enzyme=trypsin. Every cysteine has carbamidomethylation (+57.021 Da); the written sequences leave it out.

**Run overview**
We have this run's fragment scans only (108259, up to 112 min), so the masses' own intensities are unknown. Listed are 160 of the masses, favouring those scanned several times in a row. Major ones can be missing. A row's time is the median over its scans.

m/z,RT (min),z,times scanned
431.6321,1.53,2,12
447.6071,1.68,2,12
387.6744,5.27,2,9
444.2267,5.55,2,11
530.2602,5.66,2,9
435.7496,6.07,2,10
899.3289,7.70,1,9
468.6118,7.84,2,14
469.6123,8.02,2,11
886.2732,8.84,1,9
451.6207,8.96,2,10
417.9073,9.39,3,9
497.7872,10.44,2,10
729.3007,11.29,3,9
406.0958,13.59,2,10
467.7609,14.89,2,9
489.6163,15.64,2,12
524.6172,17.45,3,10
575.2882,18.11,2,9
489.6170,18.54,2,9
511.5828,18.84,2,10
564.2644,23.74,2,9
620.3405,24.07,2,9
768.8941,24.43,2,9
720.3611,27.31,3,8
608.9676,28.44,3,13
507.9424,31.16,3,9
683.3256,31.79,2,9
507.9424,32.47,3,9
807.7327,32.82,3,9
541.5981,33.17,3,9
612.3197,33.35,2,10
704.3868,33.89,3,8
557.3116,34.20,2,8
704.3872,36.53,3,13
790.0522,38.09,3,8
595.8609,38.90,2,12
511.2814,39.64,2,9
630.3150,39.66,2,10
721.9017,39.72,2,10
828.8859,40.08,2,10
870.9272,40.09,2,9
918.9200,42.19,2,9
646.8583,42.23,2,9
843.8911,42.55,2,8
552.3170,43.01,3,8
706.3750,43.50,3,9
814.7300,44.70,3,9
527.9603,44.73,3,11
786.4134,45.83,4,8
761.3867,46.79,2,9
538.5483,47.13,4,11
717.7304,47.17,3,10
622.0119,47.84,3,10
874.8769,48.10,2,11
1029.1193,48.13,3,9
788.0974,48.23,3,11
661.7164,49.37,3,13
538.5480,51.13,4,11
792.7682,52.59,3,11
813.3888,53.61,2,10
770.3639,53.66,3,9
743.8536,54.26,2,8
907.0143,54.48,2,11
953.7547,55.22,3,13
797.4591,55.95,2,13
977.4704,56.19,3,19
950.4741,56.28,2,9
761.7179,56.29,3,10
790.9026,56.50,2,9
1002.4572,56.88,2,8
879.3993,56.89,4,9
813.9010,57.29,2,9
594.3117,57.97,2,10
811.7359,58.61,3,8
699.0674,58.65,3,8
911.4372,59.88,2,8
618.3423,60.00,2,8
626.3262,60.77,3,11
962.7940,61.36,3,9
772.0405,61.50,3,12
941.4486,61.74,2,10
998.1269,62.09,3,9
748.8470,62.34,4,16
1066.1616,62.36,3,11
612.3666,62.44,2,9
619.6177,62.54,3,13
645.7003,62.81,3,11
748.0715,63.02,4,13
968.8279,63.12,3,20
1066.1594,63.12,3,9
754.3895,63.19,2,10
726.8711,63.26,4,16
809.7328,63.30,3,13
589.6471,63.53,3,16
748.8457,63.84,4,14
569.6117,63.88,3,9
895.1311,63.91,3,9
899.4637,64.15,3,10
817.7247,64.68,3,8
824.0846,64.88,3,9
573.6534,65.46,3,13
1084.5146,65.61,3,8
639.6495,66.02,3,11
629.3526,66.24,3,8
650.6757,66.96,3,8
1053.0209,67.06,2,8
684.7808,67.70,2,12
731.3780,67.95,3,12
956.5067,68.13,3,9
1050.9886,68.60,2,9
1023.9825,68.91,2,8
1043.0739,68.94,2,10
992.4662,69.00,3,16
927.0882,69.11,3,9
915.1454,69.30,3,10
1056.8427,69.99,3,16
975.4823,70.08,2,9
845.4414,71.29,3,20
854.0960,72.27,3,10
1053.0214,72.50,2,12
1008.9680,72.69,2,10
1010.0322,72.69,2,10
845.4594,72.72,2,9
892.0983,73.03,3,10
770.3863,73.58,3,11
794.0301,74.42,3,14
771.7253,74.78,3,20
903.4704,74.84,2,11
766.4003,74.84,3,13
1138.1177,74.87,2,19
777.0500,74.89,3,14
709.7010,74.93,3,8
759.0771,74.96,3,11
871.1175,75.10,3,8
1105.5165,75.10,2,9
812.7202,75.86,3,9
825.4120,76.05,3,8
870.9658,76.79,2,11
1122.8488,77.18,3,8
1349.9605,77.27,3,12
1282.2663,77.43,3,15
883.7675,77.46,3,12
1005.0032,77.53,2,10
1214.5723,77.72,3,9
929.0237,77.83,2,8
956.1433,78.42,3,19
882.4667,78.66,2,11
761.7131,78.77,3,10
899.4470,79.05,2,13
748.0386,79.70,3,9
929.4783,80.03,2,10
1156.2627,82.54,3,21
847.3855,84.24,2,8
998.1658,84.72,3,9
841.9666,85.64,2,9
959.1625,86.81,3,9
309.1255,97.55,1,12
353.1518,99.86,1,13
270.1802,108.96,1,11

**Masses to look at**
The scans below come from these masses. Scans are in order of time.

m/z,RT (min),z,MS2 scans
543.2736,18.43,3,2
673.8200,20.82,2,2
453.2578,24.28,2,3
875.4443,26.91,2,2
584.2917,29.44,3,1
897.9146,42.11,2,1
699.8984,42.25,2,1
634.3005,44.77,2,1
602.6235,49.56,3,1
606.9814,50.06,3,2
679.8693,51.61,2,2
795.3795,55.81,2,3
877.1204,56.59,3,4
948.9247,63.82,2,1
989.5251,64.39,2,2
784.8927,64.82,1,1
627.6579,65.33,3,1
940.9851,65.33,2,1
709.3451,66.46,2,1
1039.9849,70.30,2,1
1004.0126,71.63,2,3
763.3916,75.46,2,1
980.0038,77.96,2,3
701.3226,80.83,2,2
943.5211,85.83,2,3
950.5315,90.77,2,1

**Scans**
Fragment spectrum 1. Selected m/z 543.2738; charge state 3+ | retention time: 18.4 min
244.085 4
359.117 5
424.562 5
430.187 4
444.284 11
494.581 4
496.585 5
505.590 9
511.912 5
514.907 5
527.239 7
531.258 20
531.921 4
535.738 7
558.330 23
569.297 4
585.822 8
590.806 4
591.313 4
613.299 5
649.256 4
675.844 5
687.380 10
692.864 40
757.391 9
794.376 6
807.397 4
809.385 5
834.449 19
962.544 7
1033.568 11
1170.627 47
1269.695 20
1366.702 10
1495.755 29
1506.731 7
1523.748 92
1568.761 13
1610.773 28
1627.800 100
First choice: NEDVHAKFENGVLR
Conf.: near certain
Marked peaks: 359.12 b3, 444.28 y4, 527.24 b9-17^2, 535.74 b9^2, 558.33 y5, 585.82 y10^2, 649.26 b6-17, 687.38 y6, 692.86 y12^2, 757.39 y13^2, 794.38 b7, 834.45 y7, 962.54 y8, 1033.57 y9, 1170.63 y10, 1269.70 y11, 1366.70 y12-18, 1495.76 y13-18, 1627.80 parent

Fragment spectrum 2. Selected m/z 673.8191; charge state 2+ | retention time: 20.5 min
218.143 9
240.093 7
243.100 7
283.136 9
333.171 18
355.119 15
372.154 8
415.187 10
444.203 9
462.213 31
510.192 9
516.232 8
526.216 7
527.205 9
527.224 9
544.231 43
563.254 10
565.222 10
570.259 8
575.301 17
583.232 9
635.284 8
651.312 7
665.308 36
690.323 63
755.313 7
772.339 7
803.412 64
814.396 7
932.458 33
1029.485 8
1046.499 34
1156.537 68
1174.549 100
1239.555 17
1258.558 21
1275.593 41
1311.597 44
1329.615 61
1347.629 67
First choice: ATQNELDIEDAK
Conf.: near certain
Marked peaks: 283.14 b3-18, 333.17 y3, 415.19 b4, 444.20 y4-18, 462.21 y4, 526.22 b5-18, 527.21 b5-17, 544.23 b5, 575.30 y5, 665.31 parent-17^2, 690.32 y6, 755.31 b7-17, 772.34 b7, 803.41 y7, 932.46 y8, 1029.49 y9-17, 1046.50 y9, 1156.54 y10-18, 1174.55 y10, 1258.56 y11-17, 1275.59 y11

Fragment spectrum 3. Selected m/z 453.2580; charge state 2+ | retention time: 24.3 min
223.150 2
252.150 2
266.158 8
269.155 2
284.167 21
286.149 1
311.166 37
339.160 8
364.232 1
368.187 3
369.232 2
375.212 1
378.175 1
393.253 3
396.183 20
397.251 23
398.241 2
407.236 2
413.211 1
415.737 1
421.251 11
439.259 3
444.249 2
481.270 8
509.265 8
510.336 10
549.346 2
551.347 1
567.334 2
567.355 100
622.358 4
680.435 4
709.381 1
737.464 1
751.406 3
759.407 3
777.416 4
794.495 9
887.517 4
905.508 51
First choice: (-17.03)-QGGIGIIHK
Conf.: near certain
Marked peaks: 266.16 y2-18, 284.17 y2, 311.17 a4, 339.16 b4, 364.23 int. IIH, 368.19 a5, 369.23 y7^2, 378.18 b5-18, 396.18 b5, 397.25 y3, 421.25 int. GIIH, 444.25 parent-18^2, 481.27 a6, 509.27 b6, 510.34 y4, 567.36 y5, 622.36 b7, 680.44 y6, 737.46 y7, 759.41 b8, 905.51 parent

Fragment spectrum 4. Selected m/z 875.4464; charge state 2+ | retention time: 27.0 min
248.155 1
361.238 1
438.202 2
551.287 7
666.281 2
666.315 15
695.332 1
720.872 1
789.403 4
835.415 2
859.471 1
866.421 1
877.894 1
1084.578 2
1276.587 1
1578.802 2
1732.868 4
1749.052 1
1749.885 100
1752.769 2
First choice: ATHQLDPAGPCQIITK
Conf.: near certain
Marked peaks: 248.16 y2, 361.24 y3, 438.20 b4, 551.29 b5, 666.32 b6, 695.33 b13^2, 720.87 y13^2, 789.40 y14^2, 859.47 y7, 1084.58 y10, 1276.59 b12, 1749.89 parent

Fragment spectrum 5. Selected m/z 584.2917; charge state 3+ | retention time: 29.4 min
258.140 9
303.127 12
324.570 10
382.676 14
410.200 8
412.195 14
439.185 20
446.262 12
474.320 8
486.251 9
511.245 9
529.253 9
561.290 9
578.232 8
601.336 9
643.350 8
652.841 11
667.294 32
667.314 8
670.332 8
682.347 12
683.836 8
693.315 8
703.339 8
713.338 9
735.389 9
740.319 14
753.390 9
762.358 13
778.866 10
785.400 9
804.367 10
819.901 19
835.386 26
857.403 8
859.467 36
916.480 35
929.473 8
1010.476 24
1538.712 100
First choice: ATHQ(+0.98)LDPAGPCQIITK
Conf.: very likely
Marked peaks: 382.68 b7^2, 439.19 b4, 474.32 y4, 667.31 b6, 835.39 b8, 859.47 y7, 916.48 y8

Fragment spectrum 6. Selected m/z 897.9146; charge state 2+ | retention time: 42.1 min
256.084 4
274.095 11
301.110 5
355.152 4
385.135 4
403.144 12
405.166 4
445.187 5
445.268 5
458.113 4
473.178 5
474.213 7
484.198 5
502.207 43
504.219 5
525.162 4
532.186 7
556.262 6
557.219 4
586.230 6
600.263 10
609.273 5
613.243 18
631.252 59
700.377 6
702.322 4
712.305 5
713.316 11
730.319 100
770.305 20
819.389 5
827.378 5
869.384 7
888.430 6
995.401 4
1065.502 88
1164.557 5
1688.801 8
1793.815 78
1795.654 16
First choice: GTDEVEVPVVNGEYCK
Conf.: very likely
Marked peaks: 301.11 int. NGE, 385.14 b4-18, 403.14 b4, 445.19 int. TDEV, 474.21 a5, 484.20 b5-18, 502.21 b5, 613.24 b6-18, 631.25 b6, 702.32 a7, 712.31 b7-18, 730.32 b7, 770.31 y6, 827.38 b8, 869.38 y7, 1065.50 y9, 1164.56 y10

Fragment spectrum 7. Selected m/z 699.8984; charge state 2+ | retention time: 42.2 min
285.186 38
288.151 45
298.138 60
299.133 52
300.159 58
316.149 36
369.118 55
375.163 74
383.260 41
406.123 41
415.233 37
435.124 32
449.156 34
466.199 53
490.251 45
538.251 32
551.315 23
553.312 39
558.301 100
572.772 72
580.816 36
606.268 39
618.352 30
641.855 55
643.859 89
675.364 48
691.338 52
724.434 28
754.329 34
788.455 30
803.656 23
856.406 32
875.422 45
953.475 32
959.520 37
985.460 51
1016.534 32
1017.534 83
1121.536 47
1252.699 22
First choice: LAVVGGNLTAENIK
Conf.: toss-up
Lower-ranked matches: IAVVGGNLTAENIK, toss-up
The I/L forms fit the peaks equally well.
Marked peaks (first sequence): 383.26 b4, 558.30 y11^2, 675.36 y6, 724.43 b8, 788.46 y7, 959.52 y9, 1016.53 y10, 1252.70 b13

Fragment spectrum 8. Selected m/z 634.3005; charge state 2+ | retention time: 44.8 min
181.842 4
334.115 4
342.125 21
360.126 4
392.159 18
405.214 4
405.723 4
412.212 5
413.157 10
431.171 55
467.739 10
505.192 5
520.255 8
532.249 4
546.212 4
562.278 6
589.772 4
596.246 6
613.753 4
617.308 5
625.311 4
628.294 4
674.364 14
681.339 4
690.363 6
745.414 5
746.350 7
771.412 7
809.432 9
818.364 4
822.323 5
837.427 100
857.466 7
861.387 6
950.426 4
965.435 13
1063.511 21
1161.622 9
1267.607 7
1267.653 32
First choice: FGIKPMYPEDA
Conf.: near certain
Marked peaks: 334.12 y3, 342.13 int. PED, 392.16 int. PMY, 413.16 y4-18, 431.17 y4, 467.74 b8^2, 520.26 int. KPMY, 532.25 y9^2, 589.77 b10^2, 674.36 b6, 809.43 a7, 822.32 y7, 837.43 b7, 950.43 y8, 1063.51 b9

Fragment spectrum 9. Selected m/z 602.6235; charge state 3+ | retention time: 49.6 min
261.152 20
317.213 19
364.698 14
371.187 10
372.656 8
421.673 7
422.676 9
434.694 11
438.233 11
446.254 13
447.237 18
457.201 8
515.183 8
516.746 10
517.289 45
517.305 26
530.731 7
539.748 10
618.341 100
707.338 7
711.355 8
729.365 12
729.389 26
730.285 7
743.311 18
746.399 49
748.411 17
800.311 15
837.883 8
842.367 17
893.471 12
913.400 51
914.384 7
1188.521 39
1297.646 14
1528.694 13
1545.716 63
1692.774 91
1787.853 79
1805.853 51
First choice: IFDDHN(+0.98)VAFQTAELGK
Conf.: very likely
Marked peaks: 317.21 y3, 364.70 y7-18^2, 371.19 int. AELG, 438.23 y8-18^2, 446.25 y4, 447.24 y8^2, 457.20 b8^2, 515.18 int. FDDH, 517.31 y5, 530.73 b9^2, 618.34 y6, 707.34 y13-17^2, 729.39 y7-17, 743.31 b6, 746.40 y7, 837.88 y15-18^2, 842.37 b7, 893.47 y8, 913.40 b8, 1188.52 b10, 1297.65 y12-18, 1528.69 y14-17, 1545.72 y14, 1692.77 y15, 1805.85 parent

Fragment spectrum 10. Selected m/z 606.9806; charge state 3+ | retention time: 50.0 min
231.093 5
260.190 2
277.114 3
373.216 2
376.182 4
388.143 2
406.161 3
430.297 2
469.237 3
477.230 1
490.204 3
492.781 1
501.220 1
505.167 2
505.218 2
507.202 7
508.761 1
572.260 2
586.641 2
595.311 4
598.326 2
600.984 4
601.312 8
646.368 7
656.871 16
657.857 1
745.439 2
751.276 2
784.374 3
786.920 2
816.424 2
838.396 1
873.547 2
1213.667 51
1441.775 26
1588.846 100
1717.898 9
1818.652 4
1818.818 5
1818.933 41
First choice: TEFEVPDQKVTDAVLK
Conf.: near certain
Marked peaks: 231.09 b2, 260.19 y2, 277.11 int. EF, 373.22 y7^2, 376.18 int. FEV, 430.30 y4, 469.24 int. PDQK, 492.78 y9-17^2, 507.20 b4, 598.33 y11-18^2, 600.98 parent-18^3, 601.31 parent-17^3, 646.37 y6, 656.87 y12^2, 745.44 y7, 1213.67 y11, 1441.78 y13, 1588.85 y14, 1717.90 y15, 1818.93 parent

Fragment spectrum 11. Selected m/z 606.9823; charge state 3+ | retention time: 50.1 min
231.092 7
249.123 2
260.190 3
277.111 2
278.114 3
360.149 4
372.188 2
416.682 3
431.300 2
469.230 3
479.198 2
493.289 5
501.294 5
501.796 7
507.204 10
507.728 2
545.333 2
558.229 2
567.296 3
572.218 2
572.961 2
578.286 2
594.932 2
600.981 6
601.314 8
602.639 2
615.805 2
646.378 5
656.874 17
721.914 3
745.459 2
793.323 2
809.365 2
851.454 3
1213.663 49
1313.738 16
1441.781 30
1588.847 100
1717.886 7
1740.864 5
The same precursor as scan 10 and at about the same time. Recurring here: that scan's b4, y2, y6, y11, y12^2, y13, y14 and y15.
First choice: TEFEVPDQKVTDAVLK
Conf.: near certain
Marked peaks: 231.09 b2, 260.19 y2, 360.15 b3-18, 372.19 int. DQK, 501.29 y9^2, 507.20 b4, 545.33 y5, 578.29 b10-18^2, 600.98 parent-18^3, 601.31 parent-17^3, 646.38 y6, 656.87 y12^2, 745.46 y7, 1213.66 y11, 1441.78 y13, 1588.85 y14, 1717.89 y15

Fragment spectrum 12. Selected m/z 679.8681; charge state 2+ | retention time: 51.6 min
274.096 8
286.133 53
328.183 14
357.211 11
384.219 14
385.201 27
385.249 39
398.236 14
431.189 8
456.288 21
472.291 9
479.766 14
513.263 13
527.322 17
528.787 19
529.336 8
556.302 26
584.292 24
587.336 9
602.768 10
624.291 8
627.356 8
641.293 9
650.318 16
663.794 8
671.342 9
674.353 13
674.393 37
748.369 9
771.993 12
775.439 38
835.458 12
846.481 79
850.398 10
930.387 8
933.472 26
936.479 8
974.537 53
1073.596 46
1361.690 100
First choice: DAVVQATFAAPLR
Conf.: near certain
Marked peaks: 286.13 b3, 357.21 a4, 385.20 b4, 385.25 y3, 398.24 int. AVVQ, 456.29 y4, 513.26 b5, 527.32 y5, 528.79 y10-17^2, 556.30 a6, 584.29 b6, 671.34 parent-17^2, 674.39 y6, 775.44 y7, 846.48 y8, 974.54 y9, 1073.60 y10

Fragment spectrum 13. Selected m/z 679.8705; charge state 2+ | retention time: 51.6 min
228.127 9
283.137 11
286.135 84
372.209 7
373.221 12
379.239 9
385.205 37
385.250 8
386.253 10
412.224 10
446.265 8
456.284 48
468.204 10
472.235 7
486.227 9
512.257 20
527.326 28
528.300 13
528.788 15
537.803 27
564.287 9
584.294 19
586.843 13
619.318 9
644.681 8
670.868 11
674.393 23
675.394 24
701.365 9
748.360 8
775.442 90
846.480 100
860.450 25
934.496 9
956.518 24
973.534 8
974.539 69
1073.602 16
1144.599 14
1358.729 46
The same precursor as scan 12 and at about the same time. Recurring here: that scan's y3, y4, y5, y6, y7, y8, y9 and y10.
First choice: DAVVQATFAAPLR
Conf.: near certain
Marked peaks: 286.14 b3, 385.21 b4, 385.25 y3, 456.28 y4, 527.33 y5, 528.30 y10-18^2, 528.79 y10-17^2, 584.29 b6, 586.84 y11^2, 670.87 parent-18^2, 674.39 y6, 775.44 y7, 846.48 y8, 956.52 y9-18, 974.54 y9, 1073.60 y10, 1358.73 parent

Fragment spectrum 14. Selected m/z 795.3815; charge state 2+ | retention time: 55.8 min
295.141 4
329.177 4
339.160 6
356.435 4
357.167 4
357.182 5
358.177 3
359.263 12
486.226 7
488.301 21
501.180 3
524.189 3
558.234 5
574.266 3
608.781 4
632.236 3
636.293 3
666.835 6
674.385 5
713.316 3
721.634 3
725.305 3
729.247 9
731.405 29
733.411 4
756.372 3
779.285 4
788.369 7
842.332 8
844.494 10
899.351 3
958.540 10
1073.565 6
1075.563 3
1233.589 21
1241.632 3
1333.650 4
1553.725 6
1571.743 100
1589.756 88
First choice: QEVCDNLGWELVK
Conf.: near certain
Marked peaks: 329.18 a3, 339.16 b3-18, 357.18 b3, 359.26 y3, 488.30 y4, 608.78 y10-17^2, 632.24 b5, 666.84 y11^2, 674.39 y5, 729.25 b6-17, 731.41 y6, 842.33 b7-17, 844.49 y7, 899.35 b8-17, 958.54 y8, 1073.57 y9, 1233.59 y10, 1589.76 parent

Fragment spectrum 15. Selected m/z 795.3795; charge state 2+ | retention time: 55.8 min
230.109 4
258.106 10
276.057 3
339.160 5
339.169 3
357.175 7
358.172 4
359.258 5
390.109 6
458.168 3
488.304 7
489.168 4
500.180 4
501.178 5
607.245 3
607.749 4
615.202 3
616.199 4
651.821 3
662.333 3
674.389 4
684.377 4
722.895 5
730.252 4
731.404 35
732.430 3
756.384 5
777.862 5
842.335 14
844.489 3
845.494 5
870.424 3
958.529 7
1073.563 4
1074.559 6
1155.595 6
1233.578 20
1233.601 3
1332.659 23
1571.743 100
Same precursor as scan 14 and at about the same time. Shared peaks include scan 14's b3, y4, y5, y6, y7, y8, y9 and y10.
First choice: QEVCDNLGWELVK
Conf.: near certain
Marked peaks: 258.11 b2, 339.17 b3-18, 357.18 b3, 390.11 int. CDN, 488.30 y4, 500.18 b4-17, 615.20 b5-17, 674.39 y5, 731.40 y6, 842.34 b7-17, 844.49 y7, 958.53 y8, 1073.56 y9, 1233.60 y10, 1332.66 y11

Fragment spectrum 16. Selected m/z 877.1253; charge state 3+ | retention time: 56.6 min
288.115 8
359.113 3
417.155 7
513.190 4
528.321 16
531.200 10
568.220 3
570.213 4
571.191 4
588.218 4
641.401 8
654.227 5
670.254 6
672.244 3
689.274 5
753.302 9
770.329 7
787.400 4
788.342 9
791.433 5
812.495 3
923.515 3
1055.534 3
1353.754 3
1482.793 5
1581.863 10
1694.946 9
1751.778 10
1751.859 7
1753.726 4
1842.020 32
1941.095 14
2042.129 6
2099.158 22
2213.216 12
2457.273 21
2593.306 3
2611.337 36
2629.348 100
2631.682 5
First choice: TADENGTVFIVEAAQGNTAVIPQKR
Conf.: near certain
Marked peaks: 288.12 b3, 417.16 b4, 513.19 b5-18, 528.32 y4, 531.20 b5, 570.21 b6-18, 571.19 b6-17, 588.22 b6, 641.40 y5, 672.24 b7-17, 689.27 b7, 770.33 b8-18, 788.34 b8, 791.43 y15^2, 1353.75 y13, 1482.79 y14, 1581.86 y15, 1694.95 y16, 1842.02 y17, 1941.10 y18, 2042.13 y19, 2099.16 y20, 2213.22 y21, 2457.27 y23, 2629.35 parent

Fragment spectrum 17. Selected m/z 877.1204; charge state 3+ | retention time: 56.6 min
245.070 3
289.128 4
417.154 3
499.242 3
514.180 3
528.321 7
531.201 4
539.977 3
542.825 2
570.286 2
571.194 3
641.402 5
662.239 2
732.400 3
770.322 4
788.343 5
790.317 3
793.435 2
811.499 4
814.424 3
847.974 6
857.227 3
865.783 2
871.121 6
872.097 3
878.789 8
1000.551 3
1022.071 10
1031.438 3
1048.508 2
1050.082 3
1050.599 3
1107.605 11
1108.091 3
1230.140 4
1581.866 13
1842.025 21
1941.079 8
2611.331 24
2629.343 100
The same precursor as scan 16 and at about the same time. Recurring here: that scan's b4, b5, b8, y4, y5, y15, y17 and y18.
First choice: TADENGTVFIVEAAQGNTAVIPQKR
Conf.: very likely
Marked peaks: 417.15 b4, 514.18 b5-17, 528.32 y4, 531.20 b5, 571.19 b6-17, 641.40 y5, 770.32 b8-18, 788.34 b8, 811.50 y7, 847.97 y16^2, 871.12 parent-18^3, 1048.51 b10, 1050.08 y20^2, 1581.87 y15, 1842.03 y17, 1941.08 y18, 2629.34 parent

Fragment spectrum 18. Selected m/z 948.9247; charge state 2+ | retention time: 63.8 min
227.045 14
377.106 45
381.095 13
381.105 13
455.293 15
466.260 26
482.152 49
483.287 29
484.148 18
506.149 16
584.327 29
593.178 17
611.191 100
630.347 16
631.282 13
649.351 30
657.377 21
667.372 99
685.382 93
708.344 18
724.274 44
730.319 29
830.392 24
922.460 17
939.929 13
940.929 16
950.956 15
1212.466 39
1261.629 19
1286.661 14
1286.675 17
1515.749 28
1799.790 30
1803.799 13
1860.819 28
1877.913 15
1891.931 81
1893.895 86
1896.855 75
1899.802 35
First choice: LAQGITTPDEFIETCDS
Conf.: very likely
Marked peaks: 381.11 y3, 455.29 a5, 466.26 b5-17, 482.15 y4, 483.29 b5, 506.15 int. ETCD, 584.33 b6, 593.18 y5-18, 611.19 y5, 667.37 b7-18, 685.38 b7, 724.27 y6, 939.93 parent-18^2, 1212.47 y10, 1286.66 b12

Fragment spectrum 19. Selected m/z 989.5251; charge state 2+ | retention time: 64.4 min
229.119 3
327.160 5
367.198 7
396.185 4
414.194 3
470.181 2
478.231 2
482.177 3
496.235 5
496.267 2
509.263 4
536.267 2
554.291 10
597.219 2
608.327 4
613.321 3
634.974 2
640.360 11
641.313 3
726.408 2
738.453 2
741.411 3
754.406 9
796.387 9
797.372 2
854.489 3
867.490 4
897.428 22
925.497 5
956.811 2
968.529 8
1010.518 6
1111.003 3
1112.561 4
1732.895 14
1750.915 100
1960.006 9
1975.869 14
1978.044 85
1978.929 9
First choice: GAVPTQSILTITSNVEYGK
Conf.: near certain
Marked peaks: 229.12 int. VE, 367.20 y3, 414.19 int. PTQS, 478.23 y4-18, 496.24 y4, 554.29 b6, 640.36 int. PTQSIL, 641.31 b7, 726.41 a8, 754.41 b8, 796.39 y7, 867.49 b9, 897.43 y8, 925.50 y17^2, 968.53 b10, 1010.52 y9, 1732.90 y16-18, 1750.92 y16, 1978.04 parent

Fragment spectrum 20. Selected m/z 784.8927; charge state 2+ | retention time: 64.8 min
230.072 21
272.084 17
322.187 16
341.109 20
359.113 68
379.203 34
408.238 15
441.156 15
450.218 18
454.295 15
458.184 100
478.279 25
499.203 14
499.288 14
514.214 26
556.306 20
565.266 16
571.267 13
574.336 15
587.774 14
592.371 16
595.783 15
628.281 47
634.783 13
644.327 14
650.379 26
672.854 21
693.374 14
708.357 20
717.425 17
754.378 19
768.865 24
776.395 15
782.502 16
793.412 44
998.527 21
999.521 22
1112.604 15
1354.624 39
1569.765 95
First choice: NDEVIGYQFVSLGK
Conf.: likely
Marked peaks: 230.07 b2, 341.11 b3-18, 359.11 b3, 441.16 b4-17, 458.18 b4, 556.31 y10^2, 571.27 b5, 628.28 b6, 650.38 y6, 998.53 y9

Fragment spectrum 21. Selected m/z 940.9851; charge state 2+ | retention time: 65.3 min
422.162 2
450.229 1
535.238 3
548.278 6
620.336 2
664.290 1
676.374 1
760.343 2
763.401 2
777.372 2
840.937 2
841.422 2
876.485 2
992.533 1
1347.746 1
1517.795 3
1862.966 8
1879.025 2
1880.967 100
First choice: ISYNGIEIDLSKPFER
Conf.: very likely
Marked peaks: 535.24 b5, 548.28 y4, 676.37 y5, 760.34 b7-17, 763.40 y6, 777.37 b7, 840.94 y14^2, 876.49 y7, 1517.80 y13, 1880.97 parent

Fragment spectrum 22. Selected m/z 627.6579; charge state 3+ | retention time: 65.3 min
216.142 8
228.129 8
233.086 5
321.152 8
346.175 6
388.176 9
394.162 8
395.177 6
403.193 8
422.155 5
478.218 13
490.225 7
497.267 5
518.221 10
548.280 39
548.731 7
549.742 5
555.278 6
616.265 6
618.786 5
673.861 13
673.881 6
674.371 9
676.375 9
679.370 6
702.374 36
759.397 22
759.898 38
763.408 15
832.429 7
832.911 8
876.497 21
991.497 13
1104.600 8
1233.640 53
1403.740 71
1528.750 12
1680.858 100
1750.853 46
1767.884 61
Same neutral mass as scan 21, in a different charge state and at about the same time. Recurring here: that scan's y4, y5, y6 and y7.
First choice: ISYNGIEIDLSKPFER
Conf.: near certain
Marked peaks: 346.18 b3-18, 518.22 b5-17, 548.28 y4, 673.86 y11^2, 676.38 y5, 702.37 y12^2, 759.40 y13^2, 759.90 y13^2+i, 763.41 y6, 876.50 y7, 1104.60 y9, 1233.64 y10, 1403.74 y12, 1680.86 y14, 1750.85 y15-17, 1767.88 y15

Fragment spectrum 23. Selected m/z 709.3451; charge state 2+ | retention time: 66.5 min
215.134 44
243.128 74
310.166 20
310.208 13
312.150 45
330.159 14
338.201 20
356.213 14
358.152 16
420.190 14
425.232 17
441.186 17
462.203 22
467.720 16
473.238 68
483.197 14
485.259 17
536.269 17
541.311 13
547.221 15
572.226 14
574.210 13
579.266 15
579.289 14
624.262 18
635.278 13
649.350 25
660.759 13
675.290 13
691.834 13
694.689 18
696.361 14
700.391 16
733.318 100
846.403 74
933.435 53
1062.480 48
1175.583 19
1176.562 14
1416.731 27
First choice: ELLESLEMYYK
Conf.: near certain
Marked peaks: 356.21 b3, 473.24 y3, 485.26 b4, 733.32 y5, 846.40 y6, 933.44 y7, 1062.48 y8

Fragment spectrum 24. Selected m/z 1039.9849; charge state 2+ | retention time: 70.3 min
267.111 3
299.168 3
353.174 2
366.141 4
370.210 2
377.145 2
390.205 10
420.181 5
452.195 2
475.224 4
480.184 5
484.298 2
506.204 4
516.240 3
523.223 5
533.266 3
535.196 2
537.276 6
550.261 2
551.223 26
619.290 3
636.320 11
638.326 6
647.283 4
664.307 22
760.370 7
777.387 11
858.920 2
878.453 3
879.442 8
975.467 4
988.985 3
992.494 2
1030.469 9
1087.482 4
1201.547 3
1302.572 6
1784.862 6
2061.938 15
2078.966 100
First choice: MYANAILTNGNDYTFWGK
Conf.: near certain
Marked peaks: 267.11 a2, 299.17 int. NAI, 366.14 b3, 452.20 a4, 480.18 b4, 537.28 y4, 551.22 b5, 638.33 y5, 647.28 b6-17, 664.31 b6, 760.37 b7-17, 777.39 b7, 878.45 b8, 975.47 b9-17, 992.49 b9, 1030.47 y8, 1087.48 y9, 1201.55 y10, 1302.57 y11, 1784.86 y16, 2078.97 parent

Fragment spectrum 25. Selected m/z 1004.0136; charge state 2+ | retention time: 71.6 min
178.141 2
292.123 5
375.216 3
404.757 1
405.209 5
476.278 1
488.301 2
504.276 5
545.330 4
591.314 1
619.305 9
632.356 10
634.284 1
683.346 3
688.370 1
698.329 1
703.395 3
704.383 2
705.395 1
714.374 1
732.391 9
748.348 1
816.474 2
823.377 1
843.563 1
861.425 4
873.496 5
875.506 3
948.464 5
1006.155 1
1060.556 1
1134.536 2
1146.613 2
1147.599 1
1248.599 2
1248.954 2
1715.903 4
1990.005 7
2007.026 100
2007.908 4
First choice: YQLVDLESGEGLASGLVEK
Conf.: near certain
Marked peaks: 292.12 b2, 375.22 y3, 405.21 b3, 488.30 y4, 504.28 b4, 545.33 y5, 619.31 b5, 632.36 y6, 703.40 y7, 714.37 b6-18, 732.39 b6, 816.47 y8, 861.43 b7, 873.50 y9, 948.46 b8, 1134.54 b10, 1146.61 y12, 1715.90 y17, 2007.03 parent

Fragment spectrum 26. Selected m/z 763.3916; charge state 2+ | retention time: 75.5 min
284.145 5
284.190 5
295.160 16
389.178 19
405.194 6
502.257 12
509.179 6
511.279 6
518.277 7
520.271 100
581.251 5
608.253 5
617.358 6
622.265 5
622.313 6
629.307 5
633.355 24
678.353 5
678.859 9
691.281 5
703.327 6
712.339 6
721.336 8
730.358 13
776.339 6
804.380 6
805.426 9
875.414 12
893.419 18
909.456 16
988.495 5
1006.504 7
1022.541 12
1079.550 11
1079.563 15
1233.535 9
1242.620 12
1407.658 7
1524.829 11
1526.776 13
First choice: IYTEDVTALPQYI
Conf.: very likely
Marked peaks: 295.16 y2, 389.18 int. PQY, 520.27 y4, 622.27 b5, 633.36 y5, 703.33 b6-18, 721.34 b6, 804.38 b7-18, 805.43 y7, 875.41 b8-18, 893.42 b8, 988.50 b9-18, 1006.50 b9

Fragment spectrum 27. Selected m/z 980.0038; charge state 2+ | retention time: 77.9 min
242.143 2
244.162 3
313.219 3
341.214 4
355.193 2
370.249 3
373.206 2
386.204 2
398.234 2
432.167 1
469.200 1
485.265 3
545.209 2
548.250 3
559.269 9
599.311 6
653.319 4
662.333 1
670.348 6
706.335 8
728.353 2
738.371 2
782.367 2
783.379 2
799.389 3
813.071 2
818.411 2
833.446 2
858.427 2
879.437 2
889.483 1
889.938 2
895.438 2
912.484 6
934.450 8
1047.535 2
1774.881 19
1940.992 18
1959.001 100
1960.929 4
First choice: ALGVGSNAEIIDLFGEEPK
Conf.: near certain
Marked peaks: 244.16 y2, 313.22 a4, 341.21 b4, 355.19 y3-18, 373.21 y3, 398.23 b5, 485.27 b6, 559.27 y5, 599.31 b7, 653.32 b8-17, 670.35 b8, 706.34 y6, 782.37 b9-17, 799.39 b9, 879.44 y17-17^2, 895.44 b10-17, 912.48 b10, 934.45 y8, 1047.54 y9, 1774.88 y17, 1959.00 parent

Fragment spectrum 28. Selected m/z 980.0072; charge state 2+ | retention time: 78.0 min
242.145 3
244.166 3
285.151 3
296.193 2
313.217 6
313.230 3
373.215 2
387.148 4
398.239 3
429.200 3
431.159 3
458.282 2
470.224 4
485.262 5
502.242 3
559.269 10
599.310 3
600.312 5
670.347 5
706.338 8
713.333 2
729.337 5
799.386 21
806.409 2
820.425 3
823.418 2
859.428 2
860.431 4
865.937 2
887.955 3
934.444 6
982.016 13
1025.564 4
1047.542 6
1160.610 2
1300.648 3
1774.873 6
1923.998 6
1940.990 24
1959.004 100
The same precursor as scan 27 and at about the same time. The peaks in common include scan 27's b9, y2, y3, y5, y6, y8, y9 and y17.
First choice: ALGVGSNAEIIDLFGEEPK
Conf.: near certain
Marked peaks: 242.15 b3, 244.17 y2, 373.22 y3, 398.24 b5, 485.26 b6, 502.24 y4, 559.27 y5, 599.31 b7, 670.35 b8, 706.34 y6, 799.39 b9, 859.43 y16^2, 887.96 y17^2, 934.44 y8, 1025.56 b11, 1047.54 y9, 1160.61 y10, 1774.87 y17, 1959.00 parent

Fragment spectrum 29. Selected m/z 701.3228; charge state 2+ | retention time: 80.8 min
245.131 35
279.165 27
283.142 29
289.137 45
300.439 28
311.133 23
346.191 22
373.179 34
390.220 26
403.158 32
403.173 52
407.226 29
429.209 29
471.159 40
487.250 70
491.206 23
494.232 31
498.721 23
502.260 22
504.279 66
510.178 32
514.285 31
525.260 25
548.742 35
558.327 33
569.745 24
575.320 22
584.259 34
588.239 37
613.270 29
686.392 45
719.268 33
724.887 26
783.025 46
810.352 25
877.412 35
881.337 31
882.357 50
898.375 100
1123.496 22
First choice: YFCLENAPQFL
Conf.: near certain
Marked peaks: 279.17 y2, 283.14 a2, 407.23 y3, 487.25 y4-17, 504.28 y4, 575.32 y5, 584.26 b4, 881.34 b7-17, 898.38 b7, 1123.50 b9

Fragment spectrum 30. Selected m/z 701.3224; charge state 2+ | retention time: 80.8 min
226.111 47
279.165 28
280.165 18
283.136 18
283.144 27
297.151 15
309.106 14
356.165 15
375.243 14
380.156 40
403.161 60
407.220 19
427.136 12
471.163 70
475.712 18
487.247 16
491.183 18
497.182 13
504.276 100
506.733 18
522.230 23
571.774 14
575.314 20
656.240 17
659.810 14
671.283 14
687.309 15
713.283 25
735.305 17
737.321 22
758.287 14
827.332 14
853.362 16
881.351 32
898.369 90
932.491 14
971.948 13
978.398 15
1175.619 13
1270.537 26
Same precursor as scan 29 and at about the same time. Recurring here: scan 29's b7, y2, y3, y4 and y5.
First choice: YFCLENAPQFL
Conf.: near certain
Marked peaks: 279.17 y2, 283.14 int. NAP, 283.14 a2, 297.15 int. APQ, 403.16 int. CLE, 407.22 y3, 471.16 b3, 487.25 y4-17, 504.28 y4, 575.31 y5, 713.28 b5, 827.33 b6, 881.35 b7-17, 898.37 b7, 978.40 b8-17, 1270.54 b10

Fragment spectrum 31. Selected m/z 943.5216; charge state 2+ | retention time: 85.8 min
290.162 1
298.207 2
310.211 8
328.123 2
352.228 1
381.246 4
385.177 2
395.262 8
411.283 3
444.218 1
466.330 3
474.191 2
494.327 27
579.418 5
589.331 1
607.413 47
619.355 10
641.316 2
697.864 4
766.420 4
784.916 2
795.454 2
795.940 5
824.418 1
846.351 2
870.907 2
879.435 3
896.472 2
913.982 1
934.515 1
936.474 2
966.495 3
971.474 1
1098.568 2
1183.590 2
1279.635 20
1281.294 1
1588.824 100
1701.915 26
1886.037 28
First choice: ALIPVLPSEAEFPYAIR
Conf.: near certain
Marked peaks: 298.21 b3, 310.21 int. IPV, 395.26 b4, 494.33 b5, 579.42 a6, 607.41 b6, 619.36 y5, 766.42 y6, 934.52 parent-18^2, 966.50 y8, 1279.64 y11, 1588.82 y14, 1701.92 y15, 1886.04 parent

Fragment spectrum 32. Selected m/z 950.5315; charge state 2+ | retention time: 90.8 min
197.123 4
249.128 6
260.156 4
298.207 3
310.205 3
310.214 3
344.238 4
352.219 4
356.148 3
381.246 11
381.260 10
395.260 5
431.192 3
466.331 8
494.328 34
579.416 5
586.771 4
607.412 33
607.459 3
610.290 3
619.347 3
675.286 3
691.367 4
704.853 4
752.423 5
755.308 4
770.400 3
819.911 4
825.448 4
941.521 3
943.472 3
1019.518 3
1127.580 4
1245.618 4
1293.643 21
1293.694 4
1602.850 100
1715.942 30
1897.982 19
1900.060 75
First choice: ALIPVLPSE(+14.02)AEFPYAIR
Conf.: long shot
Lower-ranked matches: ALIPVLPSEAE(+14.02)FPYAIR, long shot
The doubt is over which residue is modified.
Marked peaks (first sequence): 298.21 b3, 395.26 b4, 466.33 a5, 494.33 b5, 579.42 a6, 607.41 b6, 619.35 y5, 941.52 parent-18^2, 1293.64 y11, 1602.85 y14, 1715.94 y15

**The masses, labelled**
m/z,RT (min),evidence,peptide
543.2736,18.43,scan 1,NEDVHAKFENGVLR
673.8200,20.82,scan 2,ATQNELDIEDAK
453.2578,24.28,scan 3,(-17.03)-QGGIGIIHK
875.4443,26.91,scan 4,ATHQLDPAGPCQIITK
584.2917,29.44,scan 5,ATHQ(+0.98)LDPAGPCQIITK
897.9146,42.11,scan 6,GTDEVEVPVVNGEYCK
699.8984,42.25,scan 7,LAVVGGNLTAENIK (I or L uncertain)
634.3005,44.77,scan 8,FGIKPMYPEDA
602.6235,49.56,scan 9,IFDDHN(+0.98)VAFQTAELGK
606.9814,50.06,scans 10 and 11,TEFEVPDQKVTDAVLK
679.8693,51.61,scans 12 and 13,DAVVQATFAAPLR
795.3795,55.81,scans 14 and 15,QEVCDNLGWELVK
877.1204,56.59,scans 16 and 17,TADENGTVFIVEAAQGNTAVIPQKR
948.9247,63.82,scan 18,LAQGITTPDEFIETCDS
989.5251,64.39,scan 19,GAVPTQSILTITSNVEYGK
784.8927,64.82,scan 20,NDEVIGYQFVSLGK (uncertain)
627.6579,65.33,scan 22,ISYNGIEIDLSKPFER
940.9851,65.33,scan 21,ISYNGIEIDLSKPFER
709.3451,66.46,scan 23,ELLESLEMYYK
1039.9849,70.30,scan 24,MYANAILTNGNDYTFWGK
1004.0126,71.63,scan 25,YQLVDLESGEGLASGLVEK
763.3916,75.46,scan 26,IYTEDVTALPQYI
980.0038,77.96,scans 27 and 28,ALGVGSNAEIIDLFGEEPK
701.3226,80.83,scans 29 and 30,YFCLENAPQFL
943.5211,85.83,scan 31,ALIPVLPSEAEFPYAIR
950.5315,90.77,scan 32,ALIPVLPSE(+14.02)AEFPYAIR (only a guess)